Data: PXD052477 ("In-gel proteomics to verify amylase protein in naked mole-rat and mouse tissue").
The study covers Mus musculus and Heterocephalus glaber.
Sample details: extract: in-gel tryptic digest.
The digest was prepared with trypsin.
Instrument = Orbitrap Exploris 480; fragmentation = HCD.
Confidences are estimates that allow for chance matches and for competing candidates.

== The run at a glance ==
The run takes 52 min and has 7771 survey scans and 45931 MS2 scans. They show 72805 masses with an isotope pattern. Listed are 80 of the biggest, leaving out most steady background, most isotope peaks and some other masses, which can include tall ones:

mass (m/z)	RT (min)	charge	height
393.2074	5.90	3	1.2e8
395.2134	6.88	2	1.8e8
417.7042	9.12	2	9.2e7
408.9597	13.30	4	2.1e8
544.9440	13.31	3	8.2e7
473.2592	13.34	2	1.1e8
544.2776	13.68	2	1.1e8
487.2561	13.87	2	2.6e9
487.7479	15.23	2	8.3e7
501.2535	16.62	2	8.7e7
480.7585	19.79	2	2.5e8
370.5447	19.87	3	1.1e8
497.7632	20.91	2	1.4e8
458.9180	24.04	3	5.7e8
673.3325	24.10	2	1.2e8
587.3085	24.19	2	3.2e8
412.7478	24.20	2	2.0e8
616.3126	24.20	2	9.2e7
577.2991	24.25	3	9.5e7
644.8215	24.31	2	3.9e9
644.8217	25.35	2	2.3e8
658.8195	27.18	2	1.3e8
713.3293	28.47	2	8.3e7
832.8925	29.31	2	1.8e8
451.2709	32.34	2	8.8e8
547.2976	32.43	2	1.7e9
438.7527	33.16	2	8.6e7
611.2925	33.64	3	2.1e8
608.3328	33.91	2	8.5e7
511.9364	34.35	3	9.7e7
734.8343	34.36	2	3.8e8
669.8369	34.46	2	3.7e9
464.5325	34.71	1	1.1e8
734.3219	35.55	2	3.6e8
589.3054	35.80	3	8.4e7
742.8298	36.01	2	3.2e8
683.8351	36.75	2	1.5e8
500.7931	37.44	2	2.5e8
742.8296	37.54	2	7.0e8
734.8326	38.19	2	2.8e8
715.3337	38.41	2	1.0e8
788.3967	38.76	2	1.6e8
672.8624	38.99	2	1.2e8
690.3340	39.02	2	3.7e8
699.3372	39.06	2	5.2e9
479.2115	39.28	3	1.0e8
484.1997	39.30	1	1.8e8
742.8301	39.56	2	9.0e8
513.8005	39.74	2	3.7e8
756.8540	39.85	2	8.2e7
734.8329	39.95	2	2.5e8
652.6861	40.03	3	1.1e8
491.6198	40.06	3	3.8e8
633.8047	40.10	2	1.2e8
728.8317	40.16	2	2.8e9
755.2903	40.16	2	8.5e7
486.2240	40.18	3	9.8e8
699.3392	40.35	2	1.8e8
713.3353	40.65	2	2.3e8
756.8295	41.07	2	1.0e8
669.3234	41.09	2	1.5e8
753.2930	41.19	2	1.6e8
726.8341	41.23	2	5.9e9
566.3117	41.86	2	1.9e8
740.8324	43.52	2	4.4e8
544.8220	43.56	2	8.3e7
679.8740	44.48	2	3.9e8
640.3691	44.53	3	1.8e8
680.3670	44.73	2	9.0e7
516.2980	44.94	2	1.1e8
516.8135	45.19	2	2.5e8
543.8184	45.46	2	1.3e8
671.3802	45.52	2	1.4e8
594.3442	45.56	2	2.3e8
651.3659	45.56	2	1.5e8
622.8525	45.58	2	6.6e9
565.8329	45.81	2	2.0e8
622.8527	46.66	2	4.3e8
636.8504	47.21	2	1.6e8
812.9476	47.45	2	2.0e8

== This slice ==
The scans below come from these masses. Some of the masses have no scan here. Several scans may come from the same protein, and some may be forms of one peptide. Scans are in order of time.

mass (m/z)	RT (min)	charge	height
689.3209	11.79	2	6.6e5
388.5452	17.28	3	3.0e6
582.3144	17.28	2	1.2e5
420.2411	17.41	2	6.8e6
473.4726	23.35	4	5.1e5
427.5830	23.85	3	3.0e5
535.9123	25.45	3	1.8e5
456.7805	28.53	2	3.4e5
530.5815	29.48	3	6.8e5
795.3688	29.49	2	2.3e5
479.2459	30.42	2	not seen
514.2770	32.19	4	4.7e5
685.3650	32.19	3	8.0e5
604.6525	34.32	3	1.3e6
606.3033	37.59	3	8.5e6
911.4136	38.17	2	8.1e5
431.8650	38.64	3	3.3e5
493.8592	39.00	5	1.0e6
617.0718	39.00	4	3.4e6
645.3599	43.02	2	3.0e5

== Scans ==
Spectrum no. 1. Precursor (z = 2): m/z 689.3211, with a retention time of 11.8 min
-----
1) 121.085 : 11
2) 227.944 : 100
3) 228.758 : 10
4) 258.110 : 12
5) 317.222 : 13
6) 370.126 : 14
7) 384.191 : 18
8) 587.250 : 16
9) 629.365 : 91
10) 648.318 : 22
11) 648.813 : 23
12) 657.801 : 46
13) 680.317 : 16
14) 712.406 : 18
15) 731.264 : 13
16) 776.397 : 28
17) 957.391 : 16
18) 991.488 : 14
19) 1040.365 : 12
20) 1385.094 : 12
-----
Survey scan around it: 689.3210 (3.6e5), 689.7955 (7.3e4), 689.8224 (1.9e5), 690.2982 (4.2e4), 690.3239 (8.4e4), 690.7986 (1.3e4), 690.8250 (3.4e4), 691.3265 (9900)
Best candidate: QEESQM[Oxidation]PSQAVK
Est. probability: 0.90
Assigned peaks: 317.22 y3 +AVK; 629.37 y6 +PSQ; 776.40 y7 +M[Oxidation]; 991.49 y9 +SQ; 258.11 b2 +QE; 712.41 y7-CH4SO; 370.13 b3-NH3; 731.26 b6-H2O; 680.32 parent-H2O 2+; 384.19 internal PSQA

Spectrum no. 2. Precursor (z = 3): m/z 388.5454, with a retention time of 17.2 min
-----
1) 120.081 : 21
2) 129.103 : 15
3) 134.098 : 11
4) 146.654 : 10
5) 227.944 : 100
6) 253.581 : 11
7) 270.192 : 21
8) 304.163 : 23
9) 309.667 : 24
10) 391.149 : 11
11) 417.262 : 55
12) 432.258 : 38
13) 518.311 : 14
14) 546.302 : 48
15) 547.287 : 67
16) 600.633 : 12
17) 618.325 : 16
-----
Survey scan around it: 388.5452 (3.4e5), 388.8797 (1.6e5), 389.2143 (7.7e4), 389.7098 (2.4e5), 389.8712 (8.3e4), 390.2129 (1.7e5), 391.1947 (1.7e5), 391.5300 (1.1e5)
Best candidate: RLFEADKER
Est. probability: 0.99
Assigned peaks: 304.16 y2 +ER; 432.26 y3 +K; 547.29 y4 +D; 618.33 y5 +A; 309.67 y5 2+; 270.19 b2 +RL; 417.26 b3 +F; 546.30 b4 +E; 518.31 a4; 120.08 Imm-F

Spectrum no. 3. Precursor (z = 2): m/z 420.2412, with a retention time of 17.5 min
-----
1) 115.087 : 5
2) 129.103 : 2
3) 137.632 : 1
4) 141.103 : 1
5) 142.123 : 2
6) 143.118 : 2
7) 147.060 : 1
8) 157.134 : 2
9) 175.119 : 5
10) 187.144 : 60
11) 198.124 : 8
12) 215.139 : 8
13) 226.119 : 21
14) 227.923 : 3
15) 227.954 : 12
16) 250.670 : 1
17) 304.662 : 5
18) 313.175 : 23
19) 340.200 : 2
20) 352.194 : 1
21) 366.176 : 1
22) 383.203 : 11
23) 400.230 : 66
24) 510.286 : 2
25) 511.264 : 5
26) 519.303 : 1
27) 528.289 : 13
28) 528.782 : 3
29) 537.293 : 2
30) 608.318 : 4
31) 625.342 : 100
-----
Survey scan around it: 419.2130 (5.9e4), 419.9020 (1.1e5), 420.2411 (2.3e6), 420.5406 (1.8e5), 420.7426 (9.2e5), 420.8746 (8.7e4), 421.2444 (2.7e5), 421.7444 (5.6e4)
Best candidate: TLPQPQR
Est. probability: 0.99
Assigned peaks: 175.12 y1 +R; 400.23 y3 +PQ; 528.29 y4 +Q; 625.34 y5 +P; 313.18 y5 2+; 215.14 b2 +TL; 383.20 y3-NH3; 511.26 y4-NH3; 608.32 y5-NH3; 304.66 y5-NH3 2+; 187.14 a2; 198.12 internal PQ-CO; 226.12 internal PQ

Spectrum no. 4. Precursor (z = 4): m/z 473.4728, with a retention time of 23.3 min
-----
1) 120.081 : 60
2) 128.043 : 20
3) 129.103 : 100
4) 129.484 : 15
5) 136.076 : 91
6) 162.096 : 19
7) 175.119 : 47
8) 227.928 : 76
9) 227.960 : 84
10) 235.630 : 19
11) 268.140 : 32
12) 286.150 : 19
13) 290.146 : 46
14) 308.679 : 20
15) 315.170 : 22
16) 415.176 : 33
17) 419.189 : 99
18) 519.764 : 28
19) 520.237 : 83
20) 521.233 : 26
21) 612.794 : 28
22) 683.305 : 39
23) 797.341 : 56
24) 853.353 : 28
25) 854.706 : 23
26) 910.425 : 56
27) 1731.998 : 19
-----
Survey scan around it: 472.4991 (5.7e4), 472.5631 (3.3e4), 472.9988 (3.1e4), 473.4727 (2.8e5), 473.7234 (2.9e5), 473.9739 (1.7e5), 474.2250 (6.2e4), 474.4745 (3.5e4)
Best candidate: ERM[Oxidation]FSGEKINYTEDR
Est. probability: 0.99
Assigned peaks: 175.12 y1 +R; 290.15 y2 +D; 419.19 y3 +E; 520.24 y4 +T; 683.31 y5 +Y; 797.34 y6 +N; 910.43 y7 +I; 519.76 y8 2+ +K; 612.79 y10 2+ +GE; 286.15 b2 +ER; 853.35 b7; 268.14 b2-H2O; 415.18 b3-H2O; 120.08 Imm-F; 136.08 Imm-Y

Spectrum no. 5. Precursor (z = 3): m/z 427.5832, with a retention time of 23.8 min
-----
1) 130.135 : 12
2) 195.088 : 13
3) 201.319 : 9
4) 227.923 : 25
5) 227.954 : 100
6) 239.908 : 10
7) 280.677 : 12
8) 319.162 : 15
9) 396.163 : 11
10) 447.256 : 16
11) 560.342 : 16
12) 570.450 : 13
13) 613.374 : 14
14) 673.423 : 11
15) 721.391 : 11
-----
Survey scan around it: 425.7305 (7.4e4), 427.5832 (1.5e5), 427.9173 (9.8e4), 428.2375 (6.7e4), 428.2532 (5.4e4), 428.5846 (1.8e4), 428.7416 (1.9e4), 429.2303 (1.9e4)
Best candidate: GHNSVLLIKGDK
Est. probability: 0.99
Assigned peaks: 319.16 y3 +GDK; 447.26 y4 +K; 560.34 y5 +I; 280.68 y5 2+; 673.42 y6 +L; 195.09 b2 +GH; 396.16 b4 +NS; 721.39 b7 +VLL

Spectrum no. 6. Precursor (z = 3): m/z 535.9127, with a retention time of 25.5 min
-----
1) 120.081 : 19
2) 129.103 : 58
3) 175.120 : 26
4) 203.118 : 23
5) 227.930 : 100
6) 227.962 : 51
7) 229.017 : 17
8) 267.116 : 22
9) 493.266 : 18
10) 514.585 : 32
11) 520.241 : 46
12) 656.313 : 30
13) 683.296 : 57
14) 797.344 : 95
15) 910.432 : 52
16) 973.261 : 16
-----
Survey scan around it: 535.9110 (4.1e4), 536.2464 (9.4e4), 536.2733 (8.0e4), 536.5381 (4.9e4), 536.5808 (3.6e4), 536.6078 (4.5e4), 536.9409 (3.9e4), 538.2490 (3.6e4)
Against scan 4, the neutral mass is about 285.15 Da lighter. Shared peaks include scan 4's y1, y4, y5, y6 and y7.
Best candidate: M[Oxidation]FSGEKINYTEDR
Est. probability: 0.99
Assigned peaks: 175.12 y1 +R; 520.24 y4 +TED; 683.30 y5 +Y; 797.34 y6 +N; 910.43 y7 +I; 656.31 y11 2+; 267.12 a2; 514.59 parent-CH4SO 3+; 120.08 Imm-F

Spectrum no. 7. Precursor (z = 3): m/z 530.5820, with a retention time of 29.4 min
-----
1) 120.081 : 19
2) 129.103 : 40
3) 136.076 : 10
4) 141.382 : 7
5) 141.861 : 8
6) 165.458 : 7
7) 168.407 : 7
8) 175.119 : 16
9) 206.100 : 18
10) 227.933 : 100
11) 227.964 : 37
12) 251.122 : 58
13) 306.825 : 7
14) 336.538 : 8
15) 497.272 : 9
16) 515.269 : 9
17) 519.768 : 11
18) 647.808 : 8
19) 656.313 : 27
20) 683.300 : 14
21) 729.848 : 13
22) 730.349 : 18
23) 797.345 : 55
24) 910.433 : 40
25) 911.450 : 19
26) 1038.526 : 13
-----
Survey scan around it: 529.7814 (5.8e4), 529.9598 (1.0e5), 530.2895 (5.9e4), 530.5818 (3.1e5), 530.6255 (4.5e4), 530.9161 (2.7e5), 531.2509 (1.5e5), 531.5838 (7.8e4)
Against scan 6, this peptide measures about 15.99 Da lighter. Shared peaks include that scan's y1, y5, y6, y7 and y11 2+.
Best candidate: MFSGEKINYTEDR
Est. probability: 0.99
Assigned peaks: 175.12 y1 +R; 683.30 y5; 797.35 y6 +N; 910.43 y7 +I; 1038.53 y8 +K; 519.77 y8 2+; 656.31 y11 2+ +SGE; 729.85 y12 2+ +F; 251.12 a2; 120.08 Imm-F; 136.08 Imm-Y; 730.35 y12 2+ isotope

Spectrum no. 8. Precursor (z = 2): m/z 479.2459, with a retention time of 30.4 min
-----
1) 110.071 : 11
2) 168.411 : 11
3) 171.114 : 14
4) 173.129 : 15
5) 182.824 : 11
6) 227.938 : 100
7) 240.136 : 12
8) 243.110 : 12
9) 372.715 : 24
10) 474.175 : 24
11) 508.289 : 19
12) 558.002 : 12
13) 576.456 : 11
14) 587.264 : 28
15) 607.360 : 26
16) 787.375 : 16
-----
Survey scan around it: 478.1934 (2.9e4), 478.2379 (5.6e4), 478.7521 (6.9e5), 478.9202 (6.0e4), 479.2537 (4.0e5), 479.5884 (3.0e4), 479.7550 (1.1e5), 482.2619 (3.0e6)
Best candidate: VASLLGC[Propionamide]SH
Est. probability: 0.75
Could also be: none of these 0.25
Assigned peaks: 243.11 y2 +SH; 474.18 y4 +GC[Propionamide]; 587.26 y5 +L; 787.38 y7 +SL; 171.11 b2 +VA; 240.14 b3-H2O; 110.07 Imm-H

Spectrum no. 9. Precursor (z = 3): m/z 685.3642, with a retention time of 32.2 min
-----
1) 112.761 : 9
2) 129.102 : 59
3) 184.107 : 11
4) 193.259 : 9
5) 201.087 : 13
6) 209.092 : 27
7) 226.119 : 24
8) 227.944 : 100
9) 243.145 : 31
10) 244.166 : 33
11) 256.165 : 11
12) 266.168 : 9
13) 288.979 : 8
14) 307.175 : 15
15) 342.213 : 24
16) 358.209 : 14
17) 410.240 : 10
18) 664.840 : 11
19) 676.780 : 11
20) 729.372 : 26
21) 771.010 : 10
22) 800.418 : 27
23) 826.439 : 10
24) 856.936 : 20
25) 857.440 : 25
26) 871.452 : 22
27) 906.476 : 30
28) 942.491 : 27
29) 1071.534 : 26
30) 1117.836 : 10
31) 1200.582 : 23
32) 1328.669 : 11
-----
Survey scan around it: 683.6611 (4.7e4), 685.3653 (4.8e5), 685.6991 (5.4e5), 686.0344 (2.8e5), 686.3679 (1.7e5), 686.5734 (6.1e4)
Best candidate: NKVAIAEKEEAAAEELNPK
Est. probability: 0.99
Assigned peaks: 244.17 y2 +PK; 358.21 y3 +N; 729.37 y6 +EEL; 800.42 y7 +A; 871.45 y8 +A; 942.49 y9 +A; 1071.53 y10 +E; 1200.58 y11 +E; 1328.67 y12 +K; 664.84 y12 2+; 856.94 y16 2+; 906.48 y17 2+ +V; 243.15 b2 +NK; 342.21 b3 +V; 129.10 y1-H2O; 226.12 b2-NH3; 201.09 internal AE; 256.17 internal AIA; 857.44 y16 2+ isotope

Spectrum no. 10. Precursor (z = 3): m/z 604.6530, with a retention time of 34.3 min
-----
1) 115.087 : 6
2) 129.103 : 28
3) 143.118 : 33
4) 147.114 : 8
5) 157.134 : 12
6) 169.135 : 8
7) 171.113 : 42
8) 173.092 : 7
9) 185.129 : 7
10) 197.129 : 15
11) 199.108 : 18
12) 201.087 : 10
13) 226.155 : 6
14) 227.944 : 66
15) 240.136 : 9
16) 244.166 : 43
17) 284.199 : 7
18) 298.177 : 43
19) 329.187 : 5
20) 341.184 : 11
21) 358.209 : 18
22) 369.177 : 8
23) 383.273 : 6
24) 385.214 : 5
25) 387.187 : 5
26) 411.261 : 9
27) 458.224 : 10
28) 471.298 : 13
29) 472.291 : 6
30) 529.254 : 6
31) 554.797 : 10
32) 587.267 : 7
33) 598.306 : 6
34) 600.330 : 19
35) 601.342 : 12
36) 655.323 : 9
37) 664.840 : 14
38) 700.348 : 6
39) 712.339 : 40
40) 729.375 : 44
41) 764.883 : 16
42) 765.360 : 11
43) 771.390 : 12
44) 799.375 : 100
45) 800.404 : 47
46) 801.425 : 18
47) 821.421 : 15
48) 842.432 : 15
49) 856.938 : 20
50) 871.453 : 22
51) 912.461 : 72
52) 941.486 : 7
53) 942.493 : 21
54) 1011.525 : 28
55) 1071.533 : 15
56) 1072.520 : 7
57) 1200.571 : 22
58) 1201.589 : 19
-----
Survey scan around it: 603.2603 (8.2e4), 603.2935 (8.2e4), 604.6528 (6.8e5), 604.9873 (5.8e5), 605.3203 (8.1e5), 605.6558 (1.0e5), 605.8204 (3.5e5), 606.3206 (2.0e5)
Compared with scan 9, the neutral mass is about 242.13 Da lighter. Recurring here: that scan's y6, y7, y8, y9, y10, y11, y12 2+ and y16 2+.
Best candidate: VAIAEKEEAAAEELNPK
Est. probability: 0.99
Assigned peaks: 147.11 y1 +K; 244.17 y2 +P; 358.21 y3 +N; 471.30 y4 +L; 600.33 y5 +E; 729.38 y6 +E; 800.40 y7 +A; 871.45 y8 +A; 942.49 y9 +A; 1071.53 y10 +E; 1200.57 y11 +E; 664.84 y12 2+ +K; 764.88 y14 2+ +AE; 821.42 y15 2+ +I; 856.94 y16 2+ +A; 171.11 b2 +VA; 284.20 b3 +I; 941.49 b9; 129.10 y1-H2O; 226.16 y2-H2O; 341.18 y3-NH3; 712.34 y6-NH3; 298.18 b6-NH3 2+; 598.31 b12-NH3 2+; 143.12 a2; 157.13 internal AI-CO; 173.09 internal AE-CO; 185.13 internal AI; 201.09 internal AE; 369.18 internal EKE-H2O; 387.19 internal EKE; 458.22 internal AEKE

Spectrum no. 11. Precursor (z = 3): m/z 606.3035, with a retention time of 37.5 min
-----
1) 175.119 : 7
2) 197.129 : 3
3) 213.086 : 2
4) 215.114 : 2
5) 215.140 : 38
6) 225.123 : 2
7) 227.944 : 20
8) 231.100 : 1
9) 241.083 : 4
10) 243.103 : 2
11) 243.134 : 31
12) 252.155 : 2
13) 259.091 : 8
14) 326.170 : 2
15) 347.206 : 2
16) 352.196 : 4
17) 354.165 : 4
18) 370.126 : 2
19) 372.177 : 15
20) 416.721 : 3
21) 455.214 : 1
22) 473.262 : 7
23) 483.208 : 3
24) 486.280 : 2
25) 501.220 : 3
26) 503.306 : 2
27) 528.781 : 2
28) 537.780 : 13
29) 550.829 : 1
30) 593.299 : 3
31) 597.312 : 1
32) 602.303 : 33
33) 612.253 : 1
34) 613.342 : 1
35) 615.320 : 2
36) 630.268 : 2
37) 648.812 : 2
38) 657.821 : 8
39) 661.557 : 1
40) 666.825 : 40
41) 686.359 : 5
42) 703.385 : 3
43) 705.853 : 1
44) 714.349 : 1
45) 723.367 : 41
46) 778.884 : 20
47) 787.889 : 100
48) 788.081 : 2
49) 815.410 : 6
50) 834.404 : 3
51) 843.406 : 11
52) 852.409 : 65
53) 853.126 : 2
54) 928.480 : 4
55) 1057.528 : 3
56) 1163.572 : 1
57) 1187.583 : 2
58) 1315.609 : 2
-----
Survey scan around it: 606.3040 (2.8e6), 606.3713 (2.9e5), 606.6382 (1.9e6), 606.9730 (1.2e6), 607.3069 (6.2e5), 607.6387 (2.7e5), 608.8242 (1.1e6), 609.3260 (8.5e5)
Best candidate: IEELEEELEAERTAR
Est. probability: 0.75
Could also be: IEELEEEIEAERATR 0.15
Another sequence also explains some of the peaks.
Assigned peaks for the first candidate: 175.12 y1 +R; 347.21 y3 +TA; 503.31 y4 +R; 252.16 y4 2+; 703.39 y6 +AE; 352.20 y6 2+; 416.72 y7 2+ +E; 473.26 y8 2+ +L; 537.78 y9 2+ +E; 602.30 y10 2+ +E; 666.83 y11 2+ +E; 723.37 y12 2+ +L; 787.89 y13 2+ +E; 852.41 y14 2+ +E; 243.13 b2 +IE; 372.18 b3 +E; 486.28 y4-NH3; 615.32 y5-NH3; 686.36 y6-NH3; 815.41 y7-NH3; 928.48 y8-NH3; 1057.53 y9-NH3; 528.78 y9-H2O 2+; 593.30 y10-H2O 2+; 1315.61 y11-NH3; 657.82 y11-H2O 2+; 778.88 y13-H2O 2+; 843.41 y14-H2O 2+; 225.12 b2-H2O; 354.17 b3-H2O; 215.14 a2; 231.10 internal EE-CO; 241.08 internal EE-H2O; 259.09 internal EE; 501.22 internal EELE

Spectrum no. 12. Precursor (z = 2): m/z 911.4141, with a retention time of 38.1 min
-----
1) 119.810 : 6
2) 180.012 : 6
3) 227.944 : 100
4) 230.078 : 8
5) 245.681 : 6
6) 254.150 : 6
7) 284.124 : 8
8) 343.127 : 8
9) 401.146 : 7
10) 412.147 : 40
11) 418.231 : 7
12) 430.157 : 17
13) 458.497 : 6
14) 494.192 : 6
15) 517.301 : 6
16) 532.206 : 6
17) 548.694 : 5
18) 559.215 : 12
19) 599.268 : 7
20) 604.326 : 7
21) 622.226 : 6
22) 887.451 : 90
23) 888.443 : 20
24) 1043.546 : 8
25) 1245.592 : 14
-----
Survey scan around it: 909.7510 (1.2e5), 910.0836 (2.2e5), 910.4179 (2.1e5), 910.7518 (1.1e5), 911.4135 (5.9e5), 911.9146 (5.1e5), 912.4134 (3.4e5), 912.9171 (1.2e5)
Best candidate: [Acetyl]-ADNSFSDGVPADSVEAAK
Est. probability: 0.90
Assigned peaks: 418.23 y4; 517.30 y5 +V; 604.33 y6 +S; 887.45 y9 +PAD; 1043.55 y11 +GV; 1245.59 y13 +SD; 343.13 b3 +[Acetyl]-ADN; 430.16 b4 +S; 412.15 b4-H2O; 559.22 b5-H2O; 230.08 internal DN; 254.15 internal GVP; 284.12 internal PAD; 599.27 internal PADSVE

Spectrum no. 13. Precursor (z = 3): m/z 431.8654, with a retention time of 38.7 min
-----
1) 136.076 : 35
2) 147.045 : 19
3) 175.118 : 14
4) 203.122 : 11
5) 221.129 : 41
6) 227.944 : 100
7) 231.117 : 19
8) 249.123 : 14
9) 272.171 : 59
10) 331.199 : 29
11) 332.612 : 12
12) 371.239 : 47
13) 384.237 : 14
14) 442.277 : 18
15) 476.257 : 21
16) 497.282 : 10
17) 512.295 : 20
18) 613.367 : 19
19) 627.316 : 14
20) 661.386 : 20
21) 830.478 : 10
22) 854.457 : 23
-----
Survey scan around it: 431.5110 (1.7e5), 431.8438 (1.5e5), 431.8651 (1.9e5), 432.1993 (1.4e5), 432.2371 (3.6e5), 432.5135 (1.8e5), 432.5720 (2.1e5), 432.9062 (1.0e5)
Best candidate: none found

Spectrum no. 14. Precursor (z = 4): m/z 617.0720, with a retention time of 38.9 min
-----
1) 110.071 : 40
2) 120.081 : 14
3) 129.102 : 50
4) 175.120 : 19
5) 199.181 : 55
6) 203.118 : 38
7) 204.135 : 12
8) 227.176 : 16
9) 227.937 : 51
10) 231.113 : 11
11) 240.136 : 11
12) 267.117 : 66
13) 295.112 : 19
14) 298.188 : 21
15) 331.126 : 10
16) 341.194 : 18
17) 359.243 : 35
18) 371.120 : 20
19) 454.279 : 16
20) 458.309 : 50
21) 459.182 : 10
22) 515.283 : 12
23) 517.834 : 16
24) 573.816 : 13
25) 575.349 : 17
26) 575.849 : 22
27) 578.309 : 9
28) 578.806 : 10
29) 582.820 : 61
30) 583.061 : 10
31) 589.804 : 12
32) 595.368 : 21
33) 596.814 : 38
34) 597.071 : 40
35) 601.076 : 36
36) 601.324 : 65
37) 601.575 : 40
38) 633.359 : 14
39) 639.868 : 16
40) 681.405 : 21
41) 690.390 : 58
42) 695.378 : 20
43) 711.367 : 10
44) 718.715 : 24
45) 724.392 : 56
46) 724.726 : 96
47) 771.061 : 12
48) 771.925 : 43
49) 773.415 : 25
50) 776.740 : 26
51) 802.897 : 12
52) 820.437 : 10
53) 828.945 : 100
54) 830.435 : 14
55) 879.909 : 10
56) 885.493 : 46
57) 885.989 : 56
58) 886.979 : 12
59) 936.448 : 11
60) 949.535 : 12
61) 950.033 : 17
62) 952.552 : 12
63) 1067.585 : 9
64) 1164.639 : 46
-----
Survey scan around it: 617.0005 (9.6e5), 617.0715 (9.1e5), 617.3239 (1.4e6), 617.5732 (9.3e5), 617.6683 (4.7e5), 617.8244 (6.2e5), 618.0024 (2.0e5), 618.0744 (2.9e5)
Best candidate: M[Oxidation]FSGEKINYTEDRAVLHVALR
Est. probability: 0.99
Assigned peaks: 175.12 y1 +R; 359.24 y3 +AL; 458.31 y4 +V; 595.37 y5 +H; 298.19 y5 2+; 517.83 y9 2+; 575.35 y10 2+ +D; 639.87 y11 2+ +E; 690.39 y12 2+ +T; 771.93 y13 2+ +Y; 828.95 y14 2+ +N; 885.49 y15 2+ +I; 949.54 y16 2+ +K; 633.36 y16 3+; 695.38 y18 3+ +GE; 724.39 y19 3+ +S; 773.42 y20 3+ +F; 295.11 b2 +M[Oxidation]F; 820.44 y14-NH3 2+; 231.11 b2-CH4SO; 267.12 a2; 601.08 parent-CH4SO 4+; 110.07 Imm-H; 120.08 Imm-F; 575.85 y10 2+ isotope; 601.32 parent-CH4SO 4+ isotope; 601.58 parent-CH4SO 4+ 2nd isotope; 724.73 y19 3+ isotope; 885.99 y15 2+ isotope; 950.03 y16 2+ isotope
Likely co-fragmented peptide: LIQDSGAPDGTLNIIHGK [z=3] - 204.14 y2; 227.18 b2; 341.19 y3; 454.28 y4; 681.41 y6; 952.55 y9; 1067.59 y10; 1164.64 y11

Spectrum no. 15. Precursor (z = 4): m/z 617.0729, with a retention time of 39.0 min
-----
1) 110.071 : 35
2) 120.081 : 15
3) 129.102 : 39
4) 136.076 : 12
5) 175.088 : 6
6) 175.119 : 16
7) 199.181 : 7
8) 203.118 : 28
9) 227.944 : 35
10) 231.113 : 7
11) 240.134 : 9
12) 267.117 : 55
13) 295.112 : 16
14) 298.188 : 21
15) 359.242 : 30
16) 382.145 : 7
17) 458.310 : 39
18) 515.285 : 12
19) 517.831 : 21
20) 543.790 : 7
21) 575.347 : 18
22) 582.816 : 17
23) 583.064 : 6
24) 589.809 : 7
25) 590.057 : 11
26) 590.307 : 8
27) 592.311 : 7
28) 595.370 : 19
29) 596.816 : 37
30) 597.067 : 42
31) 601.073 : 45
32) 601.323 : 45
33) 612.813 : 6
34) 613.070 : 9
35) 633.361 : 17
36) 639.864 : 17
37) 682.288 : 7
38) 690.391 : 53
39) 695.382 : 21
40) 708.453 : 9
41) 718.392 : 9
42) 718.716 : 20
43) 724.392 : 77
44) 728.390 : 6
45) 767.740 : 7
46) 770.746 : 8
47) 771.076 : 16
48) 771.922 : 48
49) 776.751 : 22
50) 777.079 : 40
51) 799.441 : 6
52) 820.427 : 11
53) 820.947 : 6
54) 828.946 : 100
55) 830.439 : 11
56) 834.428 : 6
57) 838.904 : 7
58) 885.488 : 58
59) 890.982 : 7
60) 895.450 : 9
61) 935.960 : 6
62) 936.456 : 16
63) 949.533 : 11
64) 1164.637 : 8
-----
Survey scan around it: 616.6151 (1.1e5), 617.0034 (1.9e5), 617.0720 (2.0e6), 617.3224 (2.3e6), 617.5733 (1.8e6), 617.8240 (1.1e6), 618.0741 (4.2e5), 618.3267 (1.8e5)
Same precursor as scan 14 and at about the same time. The peaks in common include that scan's y12 2+, y13 2+, y14 2+, y15 2+, y16 2+, y16 3+, y18 3+ and y19 3+.
Best candidate: M[Oxidation]FSGEKINYTEDRAVLHVALR
Est. probability: 0.99
Assigned peaks: 175.12 y1 +R; 359.24 y3 +AL; 458.31 y4 +V; 595.37 y5 +H; 298.19 y5 2+; 708.45 y6 +L; 517.83 y9 2+ +RAV; 575.35 y10 2+ +D; 639.86 y11 2+ +E; 690.39 y12 2+ +T; 771.92 y13 2+ +Y; 828.95 y14 2+ +N; 885.49 y15 2+ +I; 949.53 y16 2+ +K; 633.36 y16 3+; 695.38 y18 3+ +GE; 724.39 y19 3+ +S; 295.11 b2 +M[Oxidation]F; 382.15 b3 +S; 935.96 b16 2+; 820.43 y14-NH3 2+; 231.11 b2-CH4SO; 267.12 a2; 601.07 parent-CH4SO 4+; 612.81 parent-NH3 4+; 110.07 Imm-H; 120.08 Imm-F; 136.08 Imm-Y; 601.32 parent-CH4SO 4+ isotope

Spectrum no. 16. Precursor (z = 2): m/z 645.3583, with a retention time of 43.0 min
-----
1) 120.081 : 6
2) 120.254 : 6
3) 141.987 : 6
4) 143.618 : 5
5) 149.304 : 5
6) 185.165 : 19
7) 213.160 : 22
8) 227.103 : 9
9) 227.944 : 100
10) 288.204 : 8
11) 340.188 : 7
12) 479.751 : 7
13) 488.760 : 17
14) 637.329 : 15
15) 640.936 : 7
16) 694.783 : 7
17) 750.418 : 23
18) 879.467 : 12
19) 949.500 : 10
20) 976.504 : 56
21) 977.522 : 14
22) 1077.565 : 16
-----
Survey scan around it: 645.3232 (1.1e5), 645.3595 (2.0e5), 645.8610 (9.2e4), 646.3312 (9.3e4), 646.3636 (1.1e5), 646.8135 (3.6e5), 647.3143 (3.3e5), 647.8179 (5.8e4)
Best candidate: VLTPELYGELR
Est. probability: 0.99
Assigned peaks: 288.20 y2 +LR; 637.33 y5 +YGE; 750.42 y6 +L; 879.47 y7 +E; 976.50 y8 +P; 488.76 y8 2+; 1077.57 y9 +T; 213.16 b2 +VL; 479.75 y8-H2O 2+; 185.17 a2; 227.10 internal PE; 340.19 internal PEL

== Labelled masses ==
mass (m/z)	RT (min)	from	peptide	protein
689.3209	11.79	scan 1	QEESQM[Oxidation]PSQAVK	Ehd1
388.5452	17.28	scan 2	RLFEADKER	Gpi
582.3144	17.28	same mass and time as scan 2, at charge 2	RLFEADKER	Gpi
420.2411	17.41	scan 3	TLPQPQR	Hpx
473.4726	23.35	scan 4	ERM[Oxidation]FSGEKINYTEDR	Gpi
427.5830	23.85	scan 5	GHNSVLLIKGDK	Hpx
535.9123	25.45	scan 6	M[Oxidation]FSGEKINYTEDR	Gpi
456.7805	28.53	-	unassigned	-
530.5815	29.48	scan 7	MFSGEKINYTEDR	Gpi
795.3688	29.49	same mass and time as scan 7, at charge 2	MFSGEKINYTEDR	Gpi
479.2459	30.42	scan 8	VASLLGC[Propionamide]SH (uncertain)	Hpx, if the peptide is right
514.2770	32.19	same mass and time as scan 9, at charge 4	NKVAIAEKEEAAAEELNPK	Nap1l4
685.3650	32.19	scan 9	NKVAIAEKEEAAAEELNPK	Nap1l4
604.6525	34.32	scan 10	VAIAEKEEAAAEELNPK	Nap1l4
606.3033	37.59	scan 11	IEELEEELEAERTAR (uncertain)	-
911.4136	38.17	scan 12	[Acetyl]-ADNSFSDGVPADSVEAAK	Nap1l4
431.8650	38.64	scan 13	unassigned	-
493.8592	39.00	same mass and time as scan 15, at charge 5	M[Oxidation]FSGEKINYTEDRAVLHVALR	Gpi
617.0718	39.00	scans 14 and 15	M[Oxidation]FSGEKINYTEDRAVLHVALR	Gpi
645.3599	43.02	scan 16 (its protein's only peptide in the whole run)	VLTPELYGELR	Ckb (rests on one peptide)

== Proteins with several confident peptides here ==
- Scans 2, 4, 6, 7, 14 and 15: 4 peptides of Glucose-6-phosphate isomerase (Gpi, A0AAX6RH59, Heterocephalus glaber). These scans cover residues 28-36 and 82-104 of its 584 residues.
- Scans 3 and 5: 2 peptides of Hemopexin (Hpx, A0AAX6Q2F8, Heterocephalus glaber). These scans cover residues 119-130 and 460-466 of its 475 residues. Scan 8 may belong here too.
- Scans 9, 10 and 12: 3 peptides of Nucleosome assembly protein 1-like 4 isoform X1 (Nap1l4, A0AAX6PH65, Heterocephalus glaber). These scans cover residues 19-36 and 156-174 of its 403 residues.